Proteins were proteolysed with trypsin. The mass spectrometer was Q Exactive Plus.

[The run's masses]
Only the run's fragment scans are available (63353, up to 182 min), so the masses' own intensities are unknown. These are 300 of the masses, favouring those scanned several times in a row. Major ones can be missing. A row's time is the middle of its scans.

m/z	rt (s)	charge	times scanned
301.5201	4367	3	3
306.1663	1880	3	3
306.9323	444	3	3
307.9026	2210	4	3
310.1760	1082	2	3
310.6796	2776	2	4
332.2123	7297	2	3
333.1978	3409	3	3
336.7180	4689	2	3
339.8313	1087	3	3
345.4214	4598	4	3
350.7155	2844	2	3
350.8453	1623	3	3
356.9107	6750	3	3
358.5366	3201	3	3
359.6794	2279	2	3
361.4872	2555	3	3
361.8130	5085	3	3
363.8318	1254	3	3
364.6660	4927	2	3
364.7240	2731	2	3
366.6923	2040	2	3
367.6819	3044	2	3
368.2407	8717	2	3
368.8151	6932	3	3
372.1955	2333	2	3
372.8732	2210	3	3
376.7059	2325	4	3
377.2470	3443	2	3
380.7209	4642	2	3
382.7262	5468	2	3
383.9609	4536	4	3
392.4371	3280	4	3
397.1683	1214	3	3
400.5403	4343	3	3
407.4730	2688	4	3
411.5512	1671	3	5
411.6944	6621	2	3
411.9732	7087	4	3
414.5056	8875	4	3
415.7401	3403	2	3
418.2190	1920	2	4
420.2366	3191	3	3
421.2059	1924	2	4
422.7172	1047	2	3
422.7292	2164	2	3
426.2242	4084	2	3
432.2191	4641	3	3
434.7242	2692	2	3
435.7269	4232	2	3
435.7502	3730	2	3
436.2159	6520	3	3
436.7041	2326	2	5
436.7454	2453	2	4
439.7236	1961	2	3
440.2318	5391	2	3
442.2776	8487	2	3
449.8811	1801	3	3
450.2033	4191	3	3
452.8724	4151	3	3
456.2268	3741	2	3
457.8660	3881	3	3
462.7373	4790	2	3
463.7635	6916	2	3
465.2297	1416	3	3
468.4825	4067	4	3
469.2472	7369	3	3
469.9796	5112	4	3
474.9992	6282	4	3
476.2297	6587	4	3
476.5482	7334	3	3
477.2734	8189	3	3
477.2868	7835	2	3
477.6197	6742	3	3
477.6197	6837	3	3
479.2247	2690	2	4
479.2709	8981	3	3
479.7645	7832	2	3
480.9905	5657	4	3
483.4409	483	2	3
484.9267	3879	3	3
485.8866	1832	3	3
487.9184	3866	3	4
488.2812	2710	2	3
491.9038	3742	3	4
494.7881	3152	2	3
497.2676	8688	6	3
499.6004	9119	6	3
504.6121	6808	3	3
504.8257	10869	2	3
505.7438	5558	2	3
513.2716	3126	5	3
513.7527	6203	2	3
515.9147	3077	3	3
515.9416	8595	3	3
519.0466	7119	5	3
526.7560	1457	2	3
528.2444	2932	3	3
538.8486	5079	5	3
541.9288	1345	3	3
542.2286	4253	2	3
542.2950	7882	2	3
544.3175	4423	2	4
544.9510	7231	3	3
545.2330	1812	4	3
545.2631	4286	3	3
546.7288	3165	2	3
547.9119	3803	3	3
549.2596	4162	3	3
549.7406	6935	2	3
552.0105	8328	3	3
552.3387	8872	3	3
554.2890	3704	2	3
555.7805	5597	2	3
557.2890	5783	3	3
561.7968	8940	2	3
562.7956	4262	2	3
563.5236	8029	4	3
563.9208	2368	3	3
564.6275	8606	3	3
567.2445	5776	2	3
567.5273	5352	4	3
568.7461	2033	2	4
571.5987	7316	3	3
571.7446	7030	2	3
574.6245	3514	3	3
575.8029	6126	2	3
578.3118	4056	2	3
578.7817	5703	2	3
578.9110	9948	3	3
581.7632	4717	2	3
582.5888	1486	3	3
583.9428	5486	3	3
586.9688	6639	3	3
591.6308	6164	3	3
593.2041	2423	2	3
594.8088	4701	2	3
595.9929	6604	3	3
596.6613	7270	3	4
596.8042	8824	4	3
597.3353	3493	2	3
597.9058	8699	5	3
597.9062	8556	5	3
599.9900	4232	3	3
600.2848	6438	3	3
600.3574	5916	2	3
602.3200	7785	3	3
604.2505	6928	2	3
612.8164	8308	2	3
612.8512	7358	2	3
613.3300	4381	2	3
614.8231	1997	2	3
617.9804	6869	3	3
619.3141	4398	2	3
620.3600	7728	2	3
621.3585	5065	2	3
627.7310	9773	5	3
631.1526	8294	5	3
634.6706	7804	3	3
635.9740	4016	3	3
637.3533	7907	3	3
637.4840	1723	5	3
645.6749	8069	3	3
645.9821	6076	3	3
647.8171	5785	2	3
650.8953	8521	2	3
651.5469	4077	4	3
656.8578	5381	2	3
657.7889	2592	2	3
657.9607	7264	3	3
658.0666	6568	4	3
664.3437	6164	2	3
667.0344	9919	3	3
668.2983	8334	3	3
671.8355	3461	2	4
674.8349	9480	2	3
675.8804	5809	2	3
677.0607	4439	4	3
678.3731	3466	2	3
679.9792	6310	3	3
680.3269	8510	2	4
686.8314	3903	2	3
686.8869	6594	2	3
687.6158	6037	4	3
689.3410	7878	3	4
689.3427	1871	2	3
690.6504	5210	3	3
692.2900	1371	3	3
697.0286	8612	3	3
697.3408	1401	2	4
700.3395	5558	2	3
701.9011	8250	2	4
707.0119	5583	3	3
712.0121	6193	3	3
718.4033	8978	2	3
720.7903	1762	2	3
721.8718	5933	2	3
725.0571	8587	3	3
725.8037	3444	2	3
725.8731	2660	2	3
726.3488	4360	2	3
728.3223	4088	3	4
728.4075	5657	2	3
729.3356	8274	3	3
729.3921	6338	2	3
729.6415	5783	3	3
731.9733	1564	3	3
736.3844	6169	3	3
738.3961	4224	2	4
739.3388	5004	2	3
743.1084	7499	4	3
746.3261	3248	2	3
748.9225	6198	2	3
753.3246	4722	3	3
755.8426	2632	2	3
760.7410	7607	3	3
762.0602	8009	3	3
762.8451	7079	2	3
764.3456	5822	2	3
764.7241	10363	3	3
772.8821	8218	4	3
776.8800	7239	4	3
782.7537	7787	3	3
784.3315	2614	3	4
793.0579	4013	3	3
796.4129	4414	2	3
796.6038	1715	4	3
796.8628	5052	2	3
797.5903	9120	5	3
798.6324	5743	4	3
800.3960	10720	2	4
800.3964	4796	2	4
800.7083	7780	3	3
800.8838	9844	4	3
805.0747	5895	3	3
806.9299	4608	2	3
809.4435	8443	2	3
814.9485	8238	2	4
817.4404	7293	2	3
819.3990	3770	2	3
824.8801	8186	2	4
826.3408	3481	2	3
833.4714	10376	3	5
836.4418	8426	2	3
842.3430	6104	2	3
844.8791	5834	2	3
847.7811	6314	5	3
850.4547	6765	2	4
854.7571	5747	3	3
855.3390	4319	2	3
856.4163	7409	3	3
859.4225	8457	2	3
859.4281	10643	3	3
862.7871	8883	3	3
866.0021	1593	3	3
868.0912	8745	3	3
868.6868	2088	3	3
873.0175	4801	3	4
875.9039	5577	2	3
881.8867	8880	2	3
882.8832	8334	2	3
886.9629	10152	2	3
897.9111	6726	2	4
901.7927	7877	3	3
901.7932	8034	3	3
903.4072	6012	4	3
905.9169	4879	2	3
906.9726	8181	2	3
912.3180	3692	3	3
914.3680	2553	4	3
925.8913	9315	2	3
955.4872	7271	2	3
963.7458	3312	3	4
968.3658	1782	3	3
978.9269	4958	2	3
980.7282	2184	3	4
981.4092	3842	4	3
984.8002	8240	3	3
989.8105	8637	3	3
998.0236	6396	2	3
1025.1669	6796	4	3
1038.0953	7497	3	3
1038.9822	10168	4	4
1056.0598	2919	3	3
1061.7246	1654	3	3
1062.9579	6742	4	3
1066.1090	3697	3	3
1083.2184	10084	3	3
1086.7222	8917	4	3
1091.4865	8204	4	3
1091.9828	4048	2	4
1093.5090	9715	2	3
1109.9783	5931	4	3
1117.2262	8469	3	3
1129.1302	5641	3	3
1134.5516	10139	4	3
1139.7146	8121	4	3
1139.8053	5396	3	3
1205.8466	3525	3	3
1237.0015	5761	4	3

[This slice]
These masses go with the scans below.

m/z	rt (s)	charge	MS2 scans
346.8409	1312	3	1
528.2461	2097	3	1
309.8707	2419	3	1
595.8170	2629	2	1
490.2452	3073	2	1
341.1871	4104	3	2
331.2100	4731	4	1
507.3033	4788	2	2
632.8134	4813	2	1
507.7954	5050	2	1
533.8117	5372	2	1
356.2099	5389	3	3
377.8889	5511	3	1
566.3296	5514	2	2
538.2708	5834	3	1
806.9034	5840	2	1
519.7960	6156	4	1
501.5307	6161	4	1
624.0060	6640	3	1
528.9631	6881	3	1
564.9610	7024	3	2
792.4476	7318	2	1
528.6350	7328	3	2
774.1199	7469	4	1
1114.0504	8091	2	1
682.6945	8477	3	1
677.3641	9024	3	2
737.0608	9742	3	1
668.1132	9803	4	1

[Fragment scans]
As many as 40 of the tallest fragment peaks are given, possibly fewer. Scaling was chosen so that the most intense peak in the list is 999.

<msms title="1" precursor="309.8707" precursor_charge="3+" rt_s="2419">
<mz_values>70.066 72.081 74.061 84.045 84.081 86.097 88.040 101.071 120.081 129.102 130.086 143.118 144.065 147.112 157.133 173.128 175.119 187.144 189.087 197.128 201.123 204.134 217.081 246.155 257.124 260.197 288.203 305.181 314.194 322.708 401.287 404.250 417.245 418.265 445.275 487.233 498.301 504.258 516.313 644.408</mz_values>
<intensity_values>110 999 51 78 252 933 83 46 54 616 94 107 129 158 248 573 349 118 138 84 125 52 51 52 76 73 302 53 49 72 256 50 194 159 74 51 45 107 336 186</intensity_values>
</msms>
Ion assignments: 147.112 [y1 +K], 74.061 [y1(2+)], 260.197 [y2 +L], 445.275 [y4 +GQ], 516.313 [y5 +A], 644.408 [y6 +K], 322.708 [y6(2+)], 129.102 [y1-18], 130.086 [y1-17], 314.194 [y6-17(2+)], 143.118 [a2], 257.124 [internal-AGQ], 72.081 [imm(V)], 84.045 [imm(Q-17)], 84.081 [imm(K-17)], 86.097 [imm(L/I)], 101.071 [imm(Q)]
Candidate sequences:
1. VALKAGQLK | firm, 99%

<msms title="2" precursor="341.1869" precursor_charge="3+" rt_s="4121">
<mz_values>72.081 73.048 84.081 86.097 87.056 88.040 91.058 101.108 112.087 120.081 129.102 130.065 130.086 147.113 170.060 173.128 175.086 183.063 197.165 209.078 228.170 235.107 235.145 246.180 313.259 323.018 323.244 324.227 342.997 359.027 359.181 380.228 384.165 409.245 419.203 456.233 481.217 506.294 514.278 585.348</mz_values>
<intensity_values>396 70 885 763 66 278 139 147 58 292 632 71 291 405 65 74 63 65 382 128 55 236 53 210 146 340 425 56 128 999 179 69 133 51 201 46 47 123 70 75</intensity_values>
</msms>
Ion assignments: 147.113 [y1 +K], 246.180 [y2 +V], 409.245 [y3 +Y], 506.294 [y4 +P], 380.228 [y6(2+) +RP], 419.203 [b3 +DFR], 129.102 [y1-18], 130.086 [y1-17], 228.170 [y2-18], 88.040 [a1], 235.107 [a2], 514.278 [internal-RPPY], 72.081 [imm(V)], 84.081 [imm(K-17)], 101.108 [imm(K)], 112.087 [imm(R-17)], 120.081 [imm(F)]
Candidate sequences:
1. DFRPPYVK | firm, 99%

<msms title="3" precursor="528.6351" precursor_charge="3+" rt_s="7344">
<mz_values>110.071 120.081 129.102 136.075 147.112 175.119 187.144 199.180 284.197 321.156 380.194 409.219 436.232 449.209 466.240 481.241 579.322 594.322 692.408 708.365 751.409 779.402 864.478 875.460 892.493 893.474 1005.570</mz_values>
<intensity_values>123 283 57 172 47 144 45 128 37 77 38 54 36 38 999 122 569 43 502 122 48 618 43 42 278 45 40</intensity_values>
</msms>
Ion assignments: 175.119 [y1 +R], 409.219 [y3 +AY], 466.240 [y4 +G], 579.322 [y5 +L], 692.408 [y6 +L], 481.241 [b4], 594.322 [b5 +I], 708.365 [b6 +N], 779.402 [b7 +A], 892.493 [b8 +I], 1005.570 [b9 +L], 321.156 [y2-17], 449.209 [y4-17], 875.460 [b8-17], 187.144 [a2], 751.409 [a7], 284.197 [internal-LLG], 380.194 [internal-LEH], 436.232 [internal-HINA], 110.071 [imm(H)], 136.075 [imm(Y)]
Candidate sequences:
1. TLEHINAILLGAYR | firm, 99%

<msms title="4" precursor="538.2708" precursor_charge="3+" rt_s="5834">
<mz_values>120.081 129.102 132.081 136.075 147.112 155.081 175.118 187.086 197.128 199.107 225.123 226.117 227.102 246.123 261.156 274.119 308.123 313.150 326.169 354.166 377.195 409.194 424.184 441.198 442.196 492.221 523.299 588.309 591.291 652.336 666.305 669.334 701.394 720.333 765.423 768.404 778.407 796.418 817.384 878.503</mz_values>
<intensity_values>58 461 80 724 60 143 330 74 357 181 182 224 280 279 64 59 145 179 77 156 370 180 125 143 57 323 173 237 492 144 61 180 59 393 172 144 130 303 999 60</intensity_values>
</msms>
Ion assignments: 175.118 [y1 +R], 377.195 [y3 +MA], 492.221 [y4 +D], 591.291 [y5 +V], 720.333 [y6 +E], 817.384 [y7 +P], 409.194 [y7(2+)], 225.123 [b2 +[-17.0265]-QL], 354.166 [b3 +E], 441.198 [b4 +S], 796.418 [b7 +NKI], 666.305 [b6-17], 778.407 [b7-18], 197.128 [a2], 326.169 [a3], 199.107 [internal-PE-28], 227.102 [internal-PE]
Candidate sequences:
1. [-17.0265]-QLESNKIPEVDMAR | firm, 99%

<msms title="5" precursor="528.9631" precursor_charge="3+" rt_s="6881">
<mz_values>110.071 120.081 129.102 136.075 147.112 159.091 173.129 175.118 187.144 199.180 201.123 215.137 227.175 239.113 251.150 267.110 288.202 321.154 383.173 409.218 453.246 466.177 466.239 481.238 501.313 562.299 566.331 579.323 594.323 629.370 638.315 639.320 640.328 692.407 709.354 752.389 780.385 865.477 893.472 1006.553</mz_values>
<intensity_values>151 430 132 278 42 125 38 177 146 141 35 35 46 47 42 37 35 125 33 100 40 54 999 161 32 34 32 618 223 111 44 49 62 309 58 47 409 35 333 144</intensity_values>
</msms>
Relative to scan 3, this peptide measures about 0.98 Da heavier. Shared peaks include scan 3's b4, b5, y1, y3, y4, y5 and y6. Moved by the same mass: scan 3's b6 to 709.354, b7 to 780.385, b8 to 893.472, b9 to 1006.553.
Ion assignments: 175.118 [y1 +R], 409.218 [y3 +AY], 466.239 [y4 +G], 579.323 [y5 +L], 692.407 [y6 +L], 215.137 [b2 +TL], 481.238 [b4 +EH], 594.323 [b5 +I], 709.354 [b6 +N[+0.9840]], 780.385 [b7 +A], 893.472 [b8 +I], 1006.553 [b9 +L], 321.154 [y2-17], 562.299 [y5-17], 187.144 [a2], 453.246 [a4], 566.331 [a5], 752.389 [a7], 865.477 [a8], 199.180 [internal-IL-28], 227.175 [internal-IL], 239.113 [internal-EH-28], 251.150 [internal-HI], 267.110 [internal-EH], 110.071 [imm(H)], 136.075 [imm(Y)]
Candidate sequences:
1. TLEHIN[+0.9840]AILLGAYR | firm, 99%

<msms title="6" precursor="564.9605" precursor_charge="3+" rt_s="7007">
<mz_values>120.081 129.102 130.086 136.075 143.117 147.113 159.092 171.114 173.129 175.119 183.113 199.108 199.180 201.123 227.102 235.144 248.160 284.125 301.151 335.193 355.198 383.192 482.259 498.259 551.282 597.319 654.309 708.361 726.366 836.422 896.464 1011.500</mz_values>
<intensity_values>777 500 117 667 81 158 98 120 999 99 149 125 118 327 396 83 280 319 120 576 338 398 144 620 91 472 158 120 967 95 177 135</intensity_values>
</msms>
Ion assignments: 147.113 [y1 +K], 248.160 [y2 +T], 335.193 [y3 +S], 498.259 [y4 +Y], 597.319 [y5 +V], 726.366 [y6 +E], 896.464 [y8 +GI], 1011.500 [y9 +D], 201.123 [b2 +SL], 129.102 [y1-18], 130.086 [y1-17], 708.361 [y6-18], 183.113 [b2-18], 836.422 [b9-18], 173.129 [a2], 143.117 [internal-GI-28], 171.114 [internal-GI], 199.108 [internal-PE-28], 227.102 [internal-PE], 284.125 [internal-PEG], 383.192 [internal-PEGV], 482.259 [internal-PEGVV], 136.075 [imm(Y)]
Candidate sequences:
1. SLPEGVVDGIEVYSTK | firm, 99%

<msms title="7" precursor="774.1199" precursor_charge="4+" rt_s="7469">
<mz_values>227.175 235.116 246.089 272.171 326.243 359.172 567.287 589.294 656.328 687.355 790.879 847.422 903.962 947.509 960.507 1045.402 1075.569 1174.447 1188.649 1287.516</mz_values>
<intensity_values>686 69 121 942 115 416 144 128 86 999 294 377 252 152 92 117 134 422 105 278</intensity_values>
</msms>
Ion assignments: 567.287 [y4], 790.879 [y12(2+)], 847.422 [y13(2+) +I], 903.962 [y14(2+) +L], 960.507 [y15(2+) +L], 1045.402 [b9], 1174.447 [b10 +E]
Candidate sequences:
1. KNNEDVDDDELLIIDREEELEQTYR | good, 90%

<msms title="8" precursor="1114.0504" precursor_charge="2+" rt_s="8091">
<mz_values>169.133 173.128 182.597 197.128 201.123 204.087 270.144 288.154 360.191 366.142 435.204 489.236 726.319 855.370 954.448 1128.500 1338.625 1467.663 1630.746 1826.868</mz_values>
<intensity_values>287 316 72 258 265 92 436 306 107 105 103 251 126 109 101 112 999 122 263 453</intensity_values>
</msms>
Ion assignments: 435.204 [y3 +C[+57.0215]QK], 726.319 [y5 +YQ], 855.370 [y6 +E], 954.448 [y7 +V], 1128.500 [y9 +SS], 1338.625 [y11 +PL], 1467.663 [y12 +E], 1630.746 [y13 +Y], 1826.868 [y15 +PV], 201.123 [b2 +SL], 288.154 [b3 +S], 270.144 [b3-18], 173.128 [a2], 169.133 [internal-PV-28], 197.128 [internal-PV], 360.191 [internal-PVY], 489.236 [internal-PVYE]
Candidate sequences:
1. SLSLPVYEPLSSVEYQC[+57.0215]QK | firm, 99%

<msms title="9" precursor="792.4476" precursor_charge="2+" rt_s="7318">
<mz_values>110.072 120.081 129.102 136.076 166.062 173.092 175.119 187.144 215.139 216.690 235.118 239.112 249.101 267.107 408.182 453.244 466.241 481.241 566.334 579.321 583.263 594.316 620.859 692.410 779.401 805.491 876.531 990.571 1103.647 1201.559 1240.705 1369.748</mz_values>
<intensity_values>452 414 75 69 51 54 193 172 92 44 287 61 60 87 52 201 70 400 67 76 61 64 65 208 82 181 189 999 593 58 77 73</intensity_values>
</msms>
Same neutral mass as scan 3, in a different charge state and at about the same time. The peaks in common include scan 3's b4, b5, b7, y1, y4, y5 and y6.
Ion assignments: 175.119 [y1 +R], 466.241 [y4 +GAY], 579.321 [y5 +L], 692.410 [y6 +L], 805.491 [y7 +I], 876.531 [y8 +A], 990.571 [y9 +N], 1103.647 [y10 +I], 1240.705 [y11 +H], 620.859 [y11(2+)], 1369.748 [y12 +E], 215.139 [b2 +TL], 481.241 [b4 +EH], 594.316 [b5 +I], 779.401 [b7 +NA], 187.144 [a2], 453.244 [a4], 239.112 [internal-EH-28], 267.107 [internal-EH], 110.072 [imm(H)], 136.076 [imm(Y)]
Candidate sequences:
1. TLEHINAILLGAYR | firm, 99%

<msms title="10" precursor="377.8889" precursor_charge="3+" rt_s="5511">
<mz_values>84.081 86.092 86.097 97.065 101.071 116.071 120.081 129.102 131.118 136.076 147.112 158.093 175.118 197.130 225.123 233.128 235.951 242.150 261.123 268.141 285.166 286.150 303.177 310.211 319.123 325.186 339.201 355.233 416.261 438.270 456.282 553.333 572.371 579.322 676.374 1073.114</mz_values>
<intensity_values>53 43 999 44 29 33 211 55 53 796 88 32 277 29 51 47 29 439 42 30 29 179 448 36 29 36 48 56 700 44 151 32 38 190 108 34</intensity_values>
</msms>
Ion assignments: 175.118 [y1 +R], 303.177 [y2 +Q], 416.261 [y3 +I], 579.322 [y4 +Y], 676.374 [y5 +P], 242.150 [b2 +LQ], 355.233 [b3 +L], 456.282 [b4 +T], 553.333 [b5 +P], 158.093 [y1-17], 285.166 [y2-18], 286.150 [y2-17], 225.123 [b2-17], 438.270 [b4-18], 233.128 [internal-PY-28], 261.123 [internal-PY], 86.097 [imm(L/I)], 101.071 [imm(Q)], 136.076 [imm(Y)]
Candidate sequences:
1. LQLTPYIQR | firm, 99%

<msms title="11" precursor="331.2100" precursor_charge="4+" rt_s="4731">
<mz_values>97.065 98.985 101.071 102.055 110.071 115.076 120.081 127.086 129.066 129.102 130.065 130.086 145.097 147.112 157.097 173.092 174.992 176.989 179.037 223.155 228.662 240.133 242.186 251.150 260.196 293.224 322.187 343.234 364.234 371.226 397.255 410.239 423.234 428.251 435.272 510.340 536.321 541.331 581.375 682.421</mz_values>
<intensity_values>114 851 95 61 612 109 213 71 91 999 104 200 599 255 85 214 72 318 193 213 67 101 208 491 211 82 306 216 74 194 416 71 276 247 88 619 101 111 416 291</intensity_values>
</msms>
Ion assignments: 147.112 [y1 +K], 260.196 [y2 +I], 397.255 [y3 +H], 510.340 [y4 +I], 581.375 [y5 +A], 682.421 [y6 +T], 242.186 [b2 +LK], 371.226 [b3 +E], 541.331 [b5 +LG], 129.102 [y1-18], 130.086 [y1-17], 343.234 [a3], 322.187 [internal-AIH], 364.234 [internal-IHI], 423.234 [internal-TAIH], 428.251 [internal-KELG], 435.272 [internal-AIHI], 102.055 [imm(E)], 110.071 [imm(H)]
Candidate sequences:
1. LKELGVTAIHIK | firm, 99%

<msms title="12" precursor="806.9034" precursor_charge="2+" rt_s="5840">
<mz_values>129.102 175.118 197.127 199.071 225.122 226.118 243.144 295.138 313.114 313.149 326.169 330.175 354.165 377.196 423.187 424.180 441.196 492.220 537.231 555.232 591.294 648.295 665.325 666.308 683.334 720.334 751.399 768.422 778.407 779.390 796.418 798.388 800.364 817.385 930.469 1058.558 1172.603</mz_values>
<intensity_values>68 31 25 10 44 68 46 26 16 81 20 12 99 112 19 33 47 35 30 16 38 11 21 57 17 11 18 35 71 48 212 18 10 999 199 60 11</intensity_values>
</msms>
The same neutral mass as scan 4, at another charge and at about the same time. Shared peaks include that scan's b4, b7, y1, y3, y4, y5, y6 and y7.
Ion assignments: 175.118 [y1 +R], 377.196 [y3 +MA], 492.220 [y4 +D], 591.294 [y5 +V], 720.334 [y6 +E], 817.385 [y7 +P], 930.469 [y8 +I], 1058.558 [y9 +K], 1172.603 [y10 +N], 225.122 [b2 +[-17.0265]-QL], 354.165 [b3 +E], 441.196 [b4 +S], 555.232 [b5 +N], 683.334 [b6 +K], 796.418 [b7 +I], 800.364 [y7-17], 423.187 [b4-18], 537.231 [b5-18], 665.325 [b6-18], 666.308 [b6-17], 778.407 [b7-18], 779.390 [b7-17], 197.127 [a2], 326.169 [a3], 768.422 [a7], 798.388 [precursor-17(2+)], 243.144 [internal-NK], 330.175 [internal-SNK]
Candidate sequences:
1. [-17.0265]-QLESNKIPEVDMAR | firm, 99%

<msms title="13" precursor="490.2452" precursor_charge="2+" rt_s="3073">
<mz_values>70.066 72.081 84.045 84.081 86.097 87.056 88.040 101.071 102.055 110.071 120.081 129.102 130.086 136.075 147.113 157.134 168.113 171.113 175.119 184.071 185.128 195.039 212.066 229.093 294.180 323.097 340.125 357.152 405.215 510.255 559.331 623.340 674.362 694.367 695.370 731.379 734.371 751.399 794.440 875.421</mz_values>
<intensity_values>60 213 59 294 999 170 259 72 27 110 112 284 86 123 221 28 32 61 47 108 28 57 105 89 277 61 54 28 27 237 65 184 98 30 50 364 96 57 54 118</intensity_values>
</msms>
Ion assignments: 147.113 [y1 +K], 294.180 [y2 +F], 510.255 [y4 +SE], 623.340 [y5 +L], 751.399 [y6 +Q], 229.093 [b2 +NN], 357.152 [b3 +Q], 129.102 [y1-18], 130.086 [y1-17], 405.215 [y3-18], 734.371 [y6-17], 212.066 [b2-17], 340.125 [b3-17], 87.056 [a1], 84.045 [imm(E-18)], 84.081 [imm(K-17)], 86.097 [imm(L/I)], 101.071 [imm(Q)], 102.055 [imm(E)], 120.081 [imm(F)]
Candidate sequences:
1. NNQLSEFK | firm, 99%

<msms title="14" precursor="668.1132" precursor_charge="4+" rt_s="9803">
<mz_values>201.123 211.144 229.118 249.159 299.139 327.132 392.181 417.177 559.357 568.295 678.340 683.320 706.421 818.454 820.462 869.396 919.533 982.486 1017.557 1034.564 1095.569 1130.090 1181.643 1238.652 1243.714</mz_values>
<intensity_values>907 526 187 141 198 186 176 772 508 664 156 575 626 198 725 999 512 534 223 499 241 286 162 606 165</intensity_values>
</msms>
Ion assignments: 568.295 [y4], 683.320 [y5 +D], 869.396 [y6 +W], 982.486 [y7 +L], 1095.569 [y8 +L], 1130.090 [y17(2+)], 201.123 [b2 +SL]
Candidate sequences:
1. SLPIFEVQRPFLFLLWDQQHR | good, 90%

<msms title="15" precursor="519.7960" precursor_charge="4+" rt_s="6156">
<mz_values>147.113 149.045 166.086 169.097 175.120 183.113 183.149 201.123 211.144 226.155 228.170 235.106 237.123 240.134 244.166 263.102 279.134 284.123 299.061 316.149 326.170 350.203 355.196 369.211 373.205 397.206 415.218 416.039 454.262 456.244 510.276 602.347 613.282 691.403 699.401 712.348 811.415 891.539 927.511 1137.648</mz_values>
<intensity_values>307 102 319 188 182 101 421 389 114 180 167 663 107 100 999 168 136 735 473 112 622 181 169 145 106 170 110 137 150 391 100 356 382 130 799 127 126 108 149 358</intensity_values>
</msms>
Ion assignments: 147.113 [y1 +K], 244.166 [y2 +P], 373.205 [y3 +E], 602.347 [y5 +TK], 699.401 [y6 +P], 350.203 [y6(2+)], 927.511 [y8 +DL], 1137.648 [y10 +PI], 169.097 [b2 +PA], 284.123 [b3 +D], 397.206 [b4 +I], 613.282 [b6 +TD], 712.348 [b7 +V], 811.415 [b8 +V], 226.155 [y2-18], 355.196 [y3-18], 510.276 [b10-17(2+)], 369.211 [a4], 183.149 [internal-PI-28], 211.144 [internal-PI], 228.170 [internal-VK], 316.149 [internal-TDV], 326.170 [internal-PID], 415.218 [internal-TDVV], 454.262 [internal-KPID], 456.244 [internal-PTKE]
Candidate sequences:
1. PADITDVVKPIDLPTKEPK | firm, 99%

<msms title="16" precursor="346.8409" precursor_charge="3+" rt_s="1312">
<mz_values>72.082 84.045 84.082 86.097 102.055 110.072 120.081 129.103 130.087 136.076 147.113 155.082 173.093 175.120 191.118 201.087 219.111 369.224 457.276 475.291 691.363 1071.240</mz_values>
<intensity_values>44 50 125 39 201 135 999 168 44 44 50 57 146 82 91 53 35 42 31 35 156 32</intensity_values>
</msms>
Ion assignments: nothing assigned
Candidate sequences: no peptide assigned

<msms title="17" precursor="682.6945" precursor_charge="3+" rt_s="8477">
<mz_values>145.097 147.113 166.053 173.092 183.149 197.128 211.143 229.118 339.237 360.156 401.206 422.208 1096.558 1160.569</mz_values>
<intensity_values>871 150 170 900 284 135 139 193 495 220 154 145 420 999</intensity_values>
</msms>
Ion assignments: 147.113 [y1 +K], 422.208 [y3 +M[+15.9949]Q], 1160.569 [y9], 173.092 [b2 +TA], 401.206 [b4 +LD], 145.097 [a2], 183.149 [internal-PI-28], 211.143 [internal-PI], 229.118 [internal-LD], 339.237 [internal-PIK], 360.156 [internal-DFP]
Candidate sequences:
1. TALDFPIKPWIQVDM[+15.9949]QK | good, 90%

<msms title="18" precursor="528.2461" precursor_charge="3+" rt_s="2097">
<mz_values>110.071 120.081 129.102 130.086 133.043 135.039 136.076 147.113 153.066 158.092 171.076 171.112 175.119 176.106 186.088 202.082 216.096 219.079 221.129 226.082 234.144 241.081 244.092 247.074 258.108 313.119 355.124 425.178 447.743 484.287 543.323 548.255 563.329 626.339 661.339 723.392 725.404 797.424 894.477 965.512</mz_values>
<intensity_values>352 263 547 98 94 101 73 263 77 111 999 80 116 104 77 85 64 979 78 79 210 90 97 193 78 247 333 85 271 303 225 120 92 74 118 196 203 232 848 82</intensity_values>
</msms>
Ion assignments: 147.113 [y1 +K], 234.144 [y2 +S], 484.287 [y4 +HL], 797.424 [y7 +GQQ], 894.477 [y8 +P], 447.743 [y8(2+)], 965.512 [y9 +A], 247.074 [b2 +DM], 129.102 [y1-18], 130.086 [y1-17], 219.079 [a2], 158.092 [internal-NA-28], 186.088 [internal-NA], 216.096 [internal-EN-28], 226.082 [internal-EN-18], 244.092 [internal-EN], 258.108 [internal-QE], 548.255 [internal-PGQQH], 661.339 [internal-PGQQHL], 110.071 [imm(H)]
Candidate sequences:
1. DMQENAPGQQHLSK | firm, 99%

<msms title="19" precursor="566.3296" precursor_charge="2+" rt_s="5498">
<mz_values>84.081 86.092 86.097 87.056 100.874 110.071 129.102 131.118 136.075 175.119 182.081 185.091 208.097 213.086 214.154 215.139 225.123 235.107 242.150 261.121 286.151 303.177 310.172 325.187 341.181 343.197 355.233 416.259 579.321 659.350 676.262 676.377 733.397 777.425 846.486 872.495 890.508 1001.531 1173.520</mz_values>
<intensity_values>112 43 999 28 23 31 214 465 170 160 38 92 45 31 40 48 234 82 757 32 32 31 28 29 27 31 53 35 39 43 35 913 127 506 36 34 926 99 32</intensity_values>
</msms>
Same neutral mass as scan 10, at another charge and at about the same time. The peaks in common include scan 10's b2, b3, y1, y2, y3, y4 and y5.
Ion assignments: 175.119 [y1 +R], 303.177 [y2 +Q], 416.259 [y3 +I], 579.321 [y4 +Y], 676.377 [y5 +P], 777.425 [y6 +T], 890.508 [y7 +L], 242.150 [b2 +LQ], 355.233 [b3 +L], 286.151 [y2-17], 659.350 [y5-17], 872.495 [y7-18], 1001.531 [y8-17], 225.123 [b2-17], 214.154 [a2], 215.139 [internal-LT], 261.121 [internal-PY], 325.187 [internal-QLT-18], 343.197 [internal-QLT], 86.097 [imm(L/I)], 136.075 [imm(Y)]
Candidate sequences:
1. LQLTPYIQR | firm, 99%

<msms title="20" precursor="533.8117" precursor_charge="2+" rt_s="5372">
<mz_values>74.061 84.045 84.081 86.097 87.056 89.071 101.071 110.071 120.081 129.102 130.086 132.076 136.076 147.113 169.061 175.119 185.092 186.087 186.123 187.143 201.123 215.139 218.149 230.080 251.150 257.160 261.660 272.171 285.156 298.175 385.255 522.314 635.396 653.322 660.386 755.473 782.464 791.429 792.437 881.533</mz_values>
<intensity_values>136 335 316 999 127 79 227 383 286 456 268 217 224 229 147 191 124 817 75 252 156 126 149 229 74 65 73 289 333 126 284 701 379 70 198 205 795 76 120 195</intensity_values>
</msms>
Ion assignments: 175.119 [y1 +R], 272.171 [y2 +P], 385.255 [y3 +L], 522.314 [y4 +H], 261.660 [y4(2+)], 635.396 [y5 +I], 782.464 [y6 +F], 881.533 [y7 +V], 186.087 [b2 +AN], 285.156 [b3 +V], 169.061 [b2-17], 257.160 [a3], 251.150 [internal-IH], 86.097 [imm(L/I)], 87.056 [imm(N)], 110.071 [imm(H)], 120.081 [imm(F)]
Candidate sequences:
1. ANVFIHLPR | firm, 99%

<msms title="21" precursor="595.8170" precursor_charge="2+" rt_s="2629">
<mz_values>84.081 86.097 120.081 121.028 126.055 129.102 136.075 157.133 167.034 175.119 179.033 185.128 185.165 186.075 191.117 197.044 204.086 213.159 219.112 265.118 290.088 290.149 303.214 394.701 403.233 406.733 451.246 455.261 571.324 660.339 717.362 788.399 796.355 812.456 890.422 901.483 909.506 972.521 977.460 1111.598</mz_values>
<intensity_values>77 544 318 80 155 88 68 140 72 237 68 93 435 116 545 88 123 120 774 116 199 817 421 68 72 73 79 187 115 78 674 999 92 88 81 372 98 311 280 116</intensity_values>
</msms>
Ion assignments: 175.119 [y1 +R], 303.214 [y2 +K], 660.339 [y5 +NQD], 717.362 [y6 +G], 788.399 [y7 +A], 394.701 [y7(2+)], 901.483 [y8 +L], 451.246 [y8(2+)], 972.521 [y9 +A], 219.112 [b2 +AF], 290.149 [b3 +A], 403.233 [b4 +L], 191.117 [a2], 157.133 [internal-AL-28], 185.128 [internal-AL], 84.081 [imm(K-17)], 86.097 [imm(L/I)], 120.081 [imm(F)]
Candidate sequences:
1. AFALAGNQDKR | firm, 99%

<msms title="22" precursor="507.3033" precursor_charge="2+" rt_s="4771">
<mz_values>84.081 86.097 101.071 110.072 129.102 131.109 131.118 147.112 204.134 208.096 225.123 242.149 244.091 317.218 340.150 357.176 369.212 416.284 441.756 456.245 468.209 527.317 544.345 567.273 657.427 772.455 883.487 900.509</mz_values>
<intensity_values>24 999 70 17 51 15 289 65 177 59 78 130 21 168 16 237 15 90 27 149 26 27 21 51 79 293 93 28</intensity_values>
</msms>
Ion assignments: 147.112 [y1 +K], 204.134 [y2 +G], 317.218 [y3 +L], 416.284 [y4 +V], 544.345 [y5 +Q], 657.427 [y6 +L], 772.455 [y7 +D], 900.509 [y8 +Q], 242.149 [b2 +LQ], 357.176 [b3 +D], 129.102 [y1-18], 527.317 [y5-17], 883.487 [y8-17], 441.756 [y8-18(2+)], 225.123 [b2-17], 340.150 [b3-17], 244.091 [internal-QD], 456.245 [internal-DLQV], 84.081 [imm(K-17)], 86.097 [imm(L/I)], 101.071 [imm(Q)]
Candidate sequences:
1. LQDLQVLGK | firm, 99%

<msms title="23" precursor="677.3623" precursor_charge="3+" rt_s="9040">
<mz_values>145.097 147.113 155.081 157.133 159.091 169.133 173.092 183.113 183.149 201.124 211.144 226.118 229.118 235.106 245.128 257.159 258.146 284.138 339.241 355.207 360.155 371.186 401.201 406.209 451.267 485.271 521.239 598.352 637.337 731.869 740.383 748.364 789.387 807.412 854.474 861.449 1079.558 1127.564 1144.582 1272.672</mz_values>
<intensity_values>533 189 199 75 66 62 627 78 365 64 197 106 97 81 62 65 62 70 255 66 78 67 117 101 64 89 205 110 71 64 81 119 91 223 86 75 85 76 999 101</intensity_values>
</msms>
Against scan 17, this peptide measures about 16.00 Da lighter. Recurring here: that scan's b2, b4 and y1. Moved by the same mass: that scan's y3 to 406.209, y9 to 1144.582.
Ion assignments: 147.113 [y1 +K], 406.209 [y3 +MQ], 521.239 [y4 +D], 748.364 [y6 +QV], 861.449 [y7 +I], 1144.582 [y9 +PW], 1272.672 [y10 +K], 173.092 [b2 +TA], 401.201 [b4 +LD], 257.159 [y2-18], 258.146 [y2-17], 1127.564 [y9-17], 155.081 [b2-18], 145.097 [a2], 183.149 [internal-PI-28], 201.124 [internal-LD-28], 211.144 [internal-PI], 229.118 [internal-LD], 245.128 [internal-FP], 284.138 [internal-PW], 339.241 [internal-PIK], 360.155 [internal-DFP], 159.091 [imm(W)]
Candidate sequences:
1. TALDFPIKPWIQVDMQK | firm, 99%

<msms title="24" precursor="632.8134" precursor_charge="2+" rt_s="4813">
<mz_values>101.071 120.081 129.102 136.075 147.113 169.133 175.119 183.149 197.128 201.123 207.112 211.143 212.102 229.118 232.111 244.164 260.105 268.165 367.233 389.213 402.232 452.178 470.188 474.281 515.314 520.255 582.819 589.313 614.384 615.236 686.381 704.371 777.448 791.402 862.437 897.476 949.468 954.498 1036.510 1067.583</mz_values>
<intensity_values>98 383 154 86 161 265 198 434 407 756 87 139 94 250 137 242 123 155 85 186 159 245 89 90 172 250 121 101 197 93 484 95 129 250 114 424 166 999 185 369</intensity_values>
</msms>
Ion assignments: 147.113 [y1 +K], 389.213 [y4 +GNA], 520.255 [y5 +M], 704.371 [y7 +AI], 791.402 [y8 +S], 862.437 [y9 +A], 949.468 [y10 +S], 1036.510 [y11 +S], 229.118 [b2 +DL], 129.102 [y1-18], 201.123 [a2]
Candidate sequences:
1. DLSSASAIMGNAK | firm, 99%

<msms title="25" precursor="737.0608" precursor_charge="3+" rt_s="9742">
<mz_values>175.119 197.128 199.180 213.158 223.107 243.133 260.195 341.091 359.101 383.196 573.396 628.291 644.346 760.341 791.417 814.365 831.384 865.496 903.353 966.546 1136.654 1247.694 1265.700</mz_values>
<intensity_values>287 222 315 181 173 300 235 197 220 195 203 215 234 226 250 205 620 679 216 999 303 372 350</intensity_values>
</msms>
Ion assignments: 260.195 [y2 +LK], 573.396 [y5 +SLL], 865.496 [y7 +EY], 966.546 [y8 +T], 1136.654 [y10 +GL], 1265.700 [y11 +E], 760.341 [b7], 831.384 [b8 +A], 1247.694 [y11-18], 628.291 [b6-18], 814.365 [b8-17], 243.133 [internal-IE]
Candidate sequences:
1. STQDTINAIEGLTEYSLLLK | good, 90%

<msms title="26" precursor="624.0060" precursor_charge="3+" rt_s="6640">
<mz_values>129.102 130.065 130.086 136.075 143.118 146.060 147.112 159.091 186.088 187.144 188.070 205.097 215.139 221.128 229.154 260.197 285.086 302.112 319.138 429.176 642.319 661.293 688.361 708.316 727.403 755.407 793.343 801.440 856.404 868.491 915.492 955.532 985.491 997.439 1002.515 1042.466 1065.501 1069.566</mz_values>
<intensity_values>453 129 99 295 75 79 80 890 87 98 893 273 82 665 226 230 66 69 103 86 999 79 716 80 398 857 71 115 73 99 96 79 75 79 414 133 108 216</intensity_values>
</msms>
Ion assignments: 147.112 [y1 +K], 260.197 [y2 +I], 688.361 [y6], 801.440 [y7 +I], 915.492 [y8 +N], 1002.515 [y9 +S], 642.319 [b5], 755.407 [b6 +I], 868.491 [b7 +L], 955.532 [b8 +S], 1069.566 [b9 +N], 129.102 [y1-18], 130.086 [y1-17], 985.491 [y9-17], 186.088 [internal-GQ], 429.176 [internal-GQQD]
Candidate sequences:
1. REELNILSNIGQQDIK | firm, 99%

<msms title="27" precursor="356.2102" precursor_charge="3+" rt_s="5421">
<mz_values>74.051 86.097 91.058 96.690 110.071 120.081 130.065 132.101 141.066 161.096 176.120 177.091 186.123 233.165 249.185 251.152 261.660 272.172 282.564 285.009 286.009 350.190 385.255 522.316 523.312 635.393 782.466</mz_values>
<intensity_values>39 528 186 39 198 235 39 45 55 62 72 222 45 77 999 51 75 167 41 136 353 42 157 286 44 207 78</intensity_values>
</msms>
Same neutral mass as scan 20, in a different charge state. Recurring here: scan 20's y2, y3, y4, y4(2+), y5 and y6.
Ion assignments: 272.172 [y2 +PR], 385.255 [y3 +L], 522.316 [y4 +H], 261.660 [y4(2+)], 635.393 [y5 +I], 782.466 [y6 +F], 251.152 [internal-IH], 86.097 [imm(L/I)], 110.071 [imm(H)], 120.081 [imm(F)]
Candidate sequences:
1. ANVFIHLPR | firm, 99%

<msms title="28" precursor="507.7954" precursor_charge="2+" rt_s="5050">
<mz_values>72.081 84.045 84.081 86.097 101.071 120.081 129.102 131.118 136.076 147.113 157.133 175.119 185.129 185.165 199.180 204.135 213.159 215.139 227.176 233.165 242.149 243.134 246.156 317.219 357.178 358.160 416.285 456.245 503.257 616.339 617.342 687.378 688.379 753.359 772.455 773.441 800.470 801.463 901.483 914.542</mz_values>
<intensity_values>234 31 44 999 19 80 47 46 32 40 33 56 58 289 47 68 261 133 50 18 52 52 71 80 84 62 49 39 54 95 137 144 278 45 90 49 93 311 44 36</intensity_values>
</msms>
Compared with scan 22, this peptide measures about 0.98 Da heavier. Recurring here: scan 22's y1, y2, y3, y4 and y7. Moved by the same mass: scan 22's b2 to 243.134, b3 to 358.160.
Ion assignments: 147.113 [y1 +K], 204.135 [y2 +G], 317.219 [y3 +L], 416.285 [y4 +V], 772.455 [y7 +DLQ], 243.134 [b2 +LQ[+0.9840]], 358.160 [b3 +D], 129.102 [y1-18], 215.139 [a2], 185.165 [internal-VL-28], 213.159 [internal-VL], 242.149 [internal-LQ], 357.178 [internal-DLQ], 456.245 [internal-DLQV], 72.081 [imm(V)], 84.045 [imm(Q-17)], 84.081 [imm(K-17)], 86.097 [imm(L/I)], 101.071 [imm(Q)]
Candidate sequences:
1. LQ[+0.9840]DLQVLGK | good, 85%
2. LQDLQ[+0.9840]VLGK | speculative, 10%

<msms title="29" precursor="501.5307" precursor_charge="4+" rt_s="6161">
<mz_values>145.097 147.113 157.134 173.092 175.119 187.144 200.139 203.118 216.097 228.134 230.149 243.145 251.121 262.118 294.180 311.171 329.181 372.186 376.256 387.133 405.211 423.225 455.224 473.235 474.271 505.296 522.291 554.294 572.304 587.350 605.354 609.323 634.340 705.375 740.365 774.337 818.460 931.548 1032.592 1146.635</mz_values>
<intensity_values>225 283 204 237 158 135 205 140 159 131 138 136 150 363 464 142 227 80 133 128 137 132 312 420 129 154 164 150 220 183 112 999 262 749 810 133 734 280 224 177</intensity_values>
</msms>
Ion assignments: 147.113 [y1 +K], 376.256 [y3 +TK], 505.296 [y4 +E], 634.340 [y5 +E], 705.375 [y6 +A], 818.460 [y7 +I], 931.548 [y8 +L], 1032.592 [y9 +T], 1146.635 [y10 +N], 243.145 [b2 +NK], 372.186 [b3 +E], 473.235 [b4 +T], 572.304 [b5 +V], 455.224 [b4-18], 554.294 [b5-18], 145.097 [internal-TA-28], 173.092 [internal-TA], 200.139 [internal-LN-28], 216.097 [internal-NT], 228.134 [internal-LN], 230.149 [internal-TK], 311.171 [internal-LNT-18], 329.181 [internal-LNT]
Candidate sequences:
1. NKETVTALNTLIAEETKK | firm, 99%

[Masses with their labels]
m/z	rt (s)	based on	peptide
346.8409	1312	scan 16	unlabelled
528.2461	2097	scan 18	DMQENAPGQQHLSK
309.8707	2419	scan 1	VALKAGQLK
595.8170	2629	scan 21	AFALAGNQDKR
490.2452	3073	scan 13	NNQLSEFK
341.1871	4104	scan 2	DFRPPYVK
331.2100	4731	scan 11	LKELGVTAIHIK
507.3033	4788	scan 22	LQDLQVLGK
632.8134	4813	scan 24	DLSSASAIMGNAK
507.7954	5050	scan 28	LQ[+0.9840]DLQVLGK (site uncertain)
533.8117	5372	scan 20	ANVFIHLPR
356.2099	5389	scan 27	ANVFIHLPR
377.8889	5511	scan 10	LQLTPYIQR
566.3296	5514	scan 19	LQLTPYIQR
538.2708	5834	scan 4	[-17.0265]-QLESNKIPEVDMAR
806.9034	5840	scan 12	[-17.0265]-QLESNKIPEVDMAR
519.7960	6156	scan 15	PADITDVVKPIDLPTKEPK
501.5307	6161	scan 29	NKETVTALNTLIAEETKK
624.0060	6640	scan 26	REELNILSNIGQQDIK
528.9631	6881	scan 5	TLEHIN[+0.9840]AILLGAYR
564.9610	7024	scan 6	SLPEGVVDGIEVYSTK
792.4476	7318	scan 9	TLEHINAILLGAYR
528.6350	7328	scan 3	TLEHINAILLGAYR
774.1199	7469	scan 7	KNNEDVDDDELLIIDREEELEQTYR
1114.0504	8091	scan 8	SLSLPVYEPLSSVEYQC[+57.0215]QK
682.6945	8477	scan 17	TALDFPIKPWIQVDM[+15.9949]QK
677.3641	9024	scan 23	TALDFPIKPWIQVDMQK
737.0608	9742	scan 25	STQDTINAIEGLTEYSLLLK
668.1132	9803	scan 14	SLPIFEVQRPFLFLLWDQQHR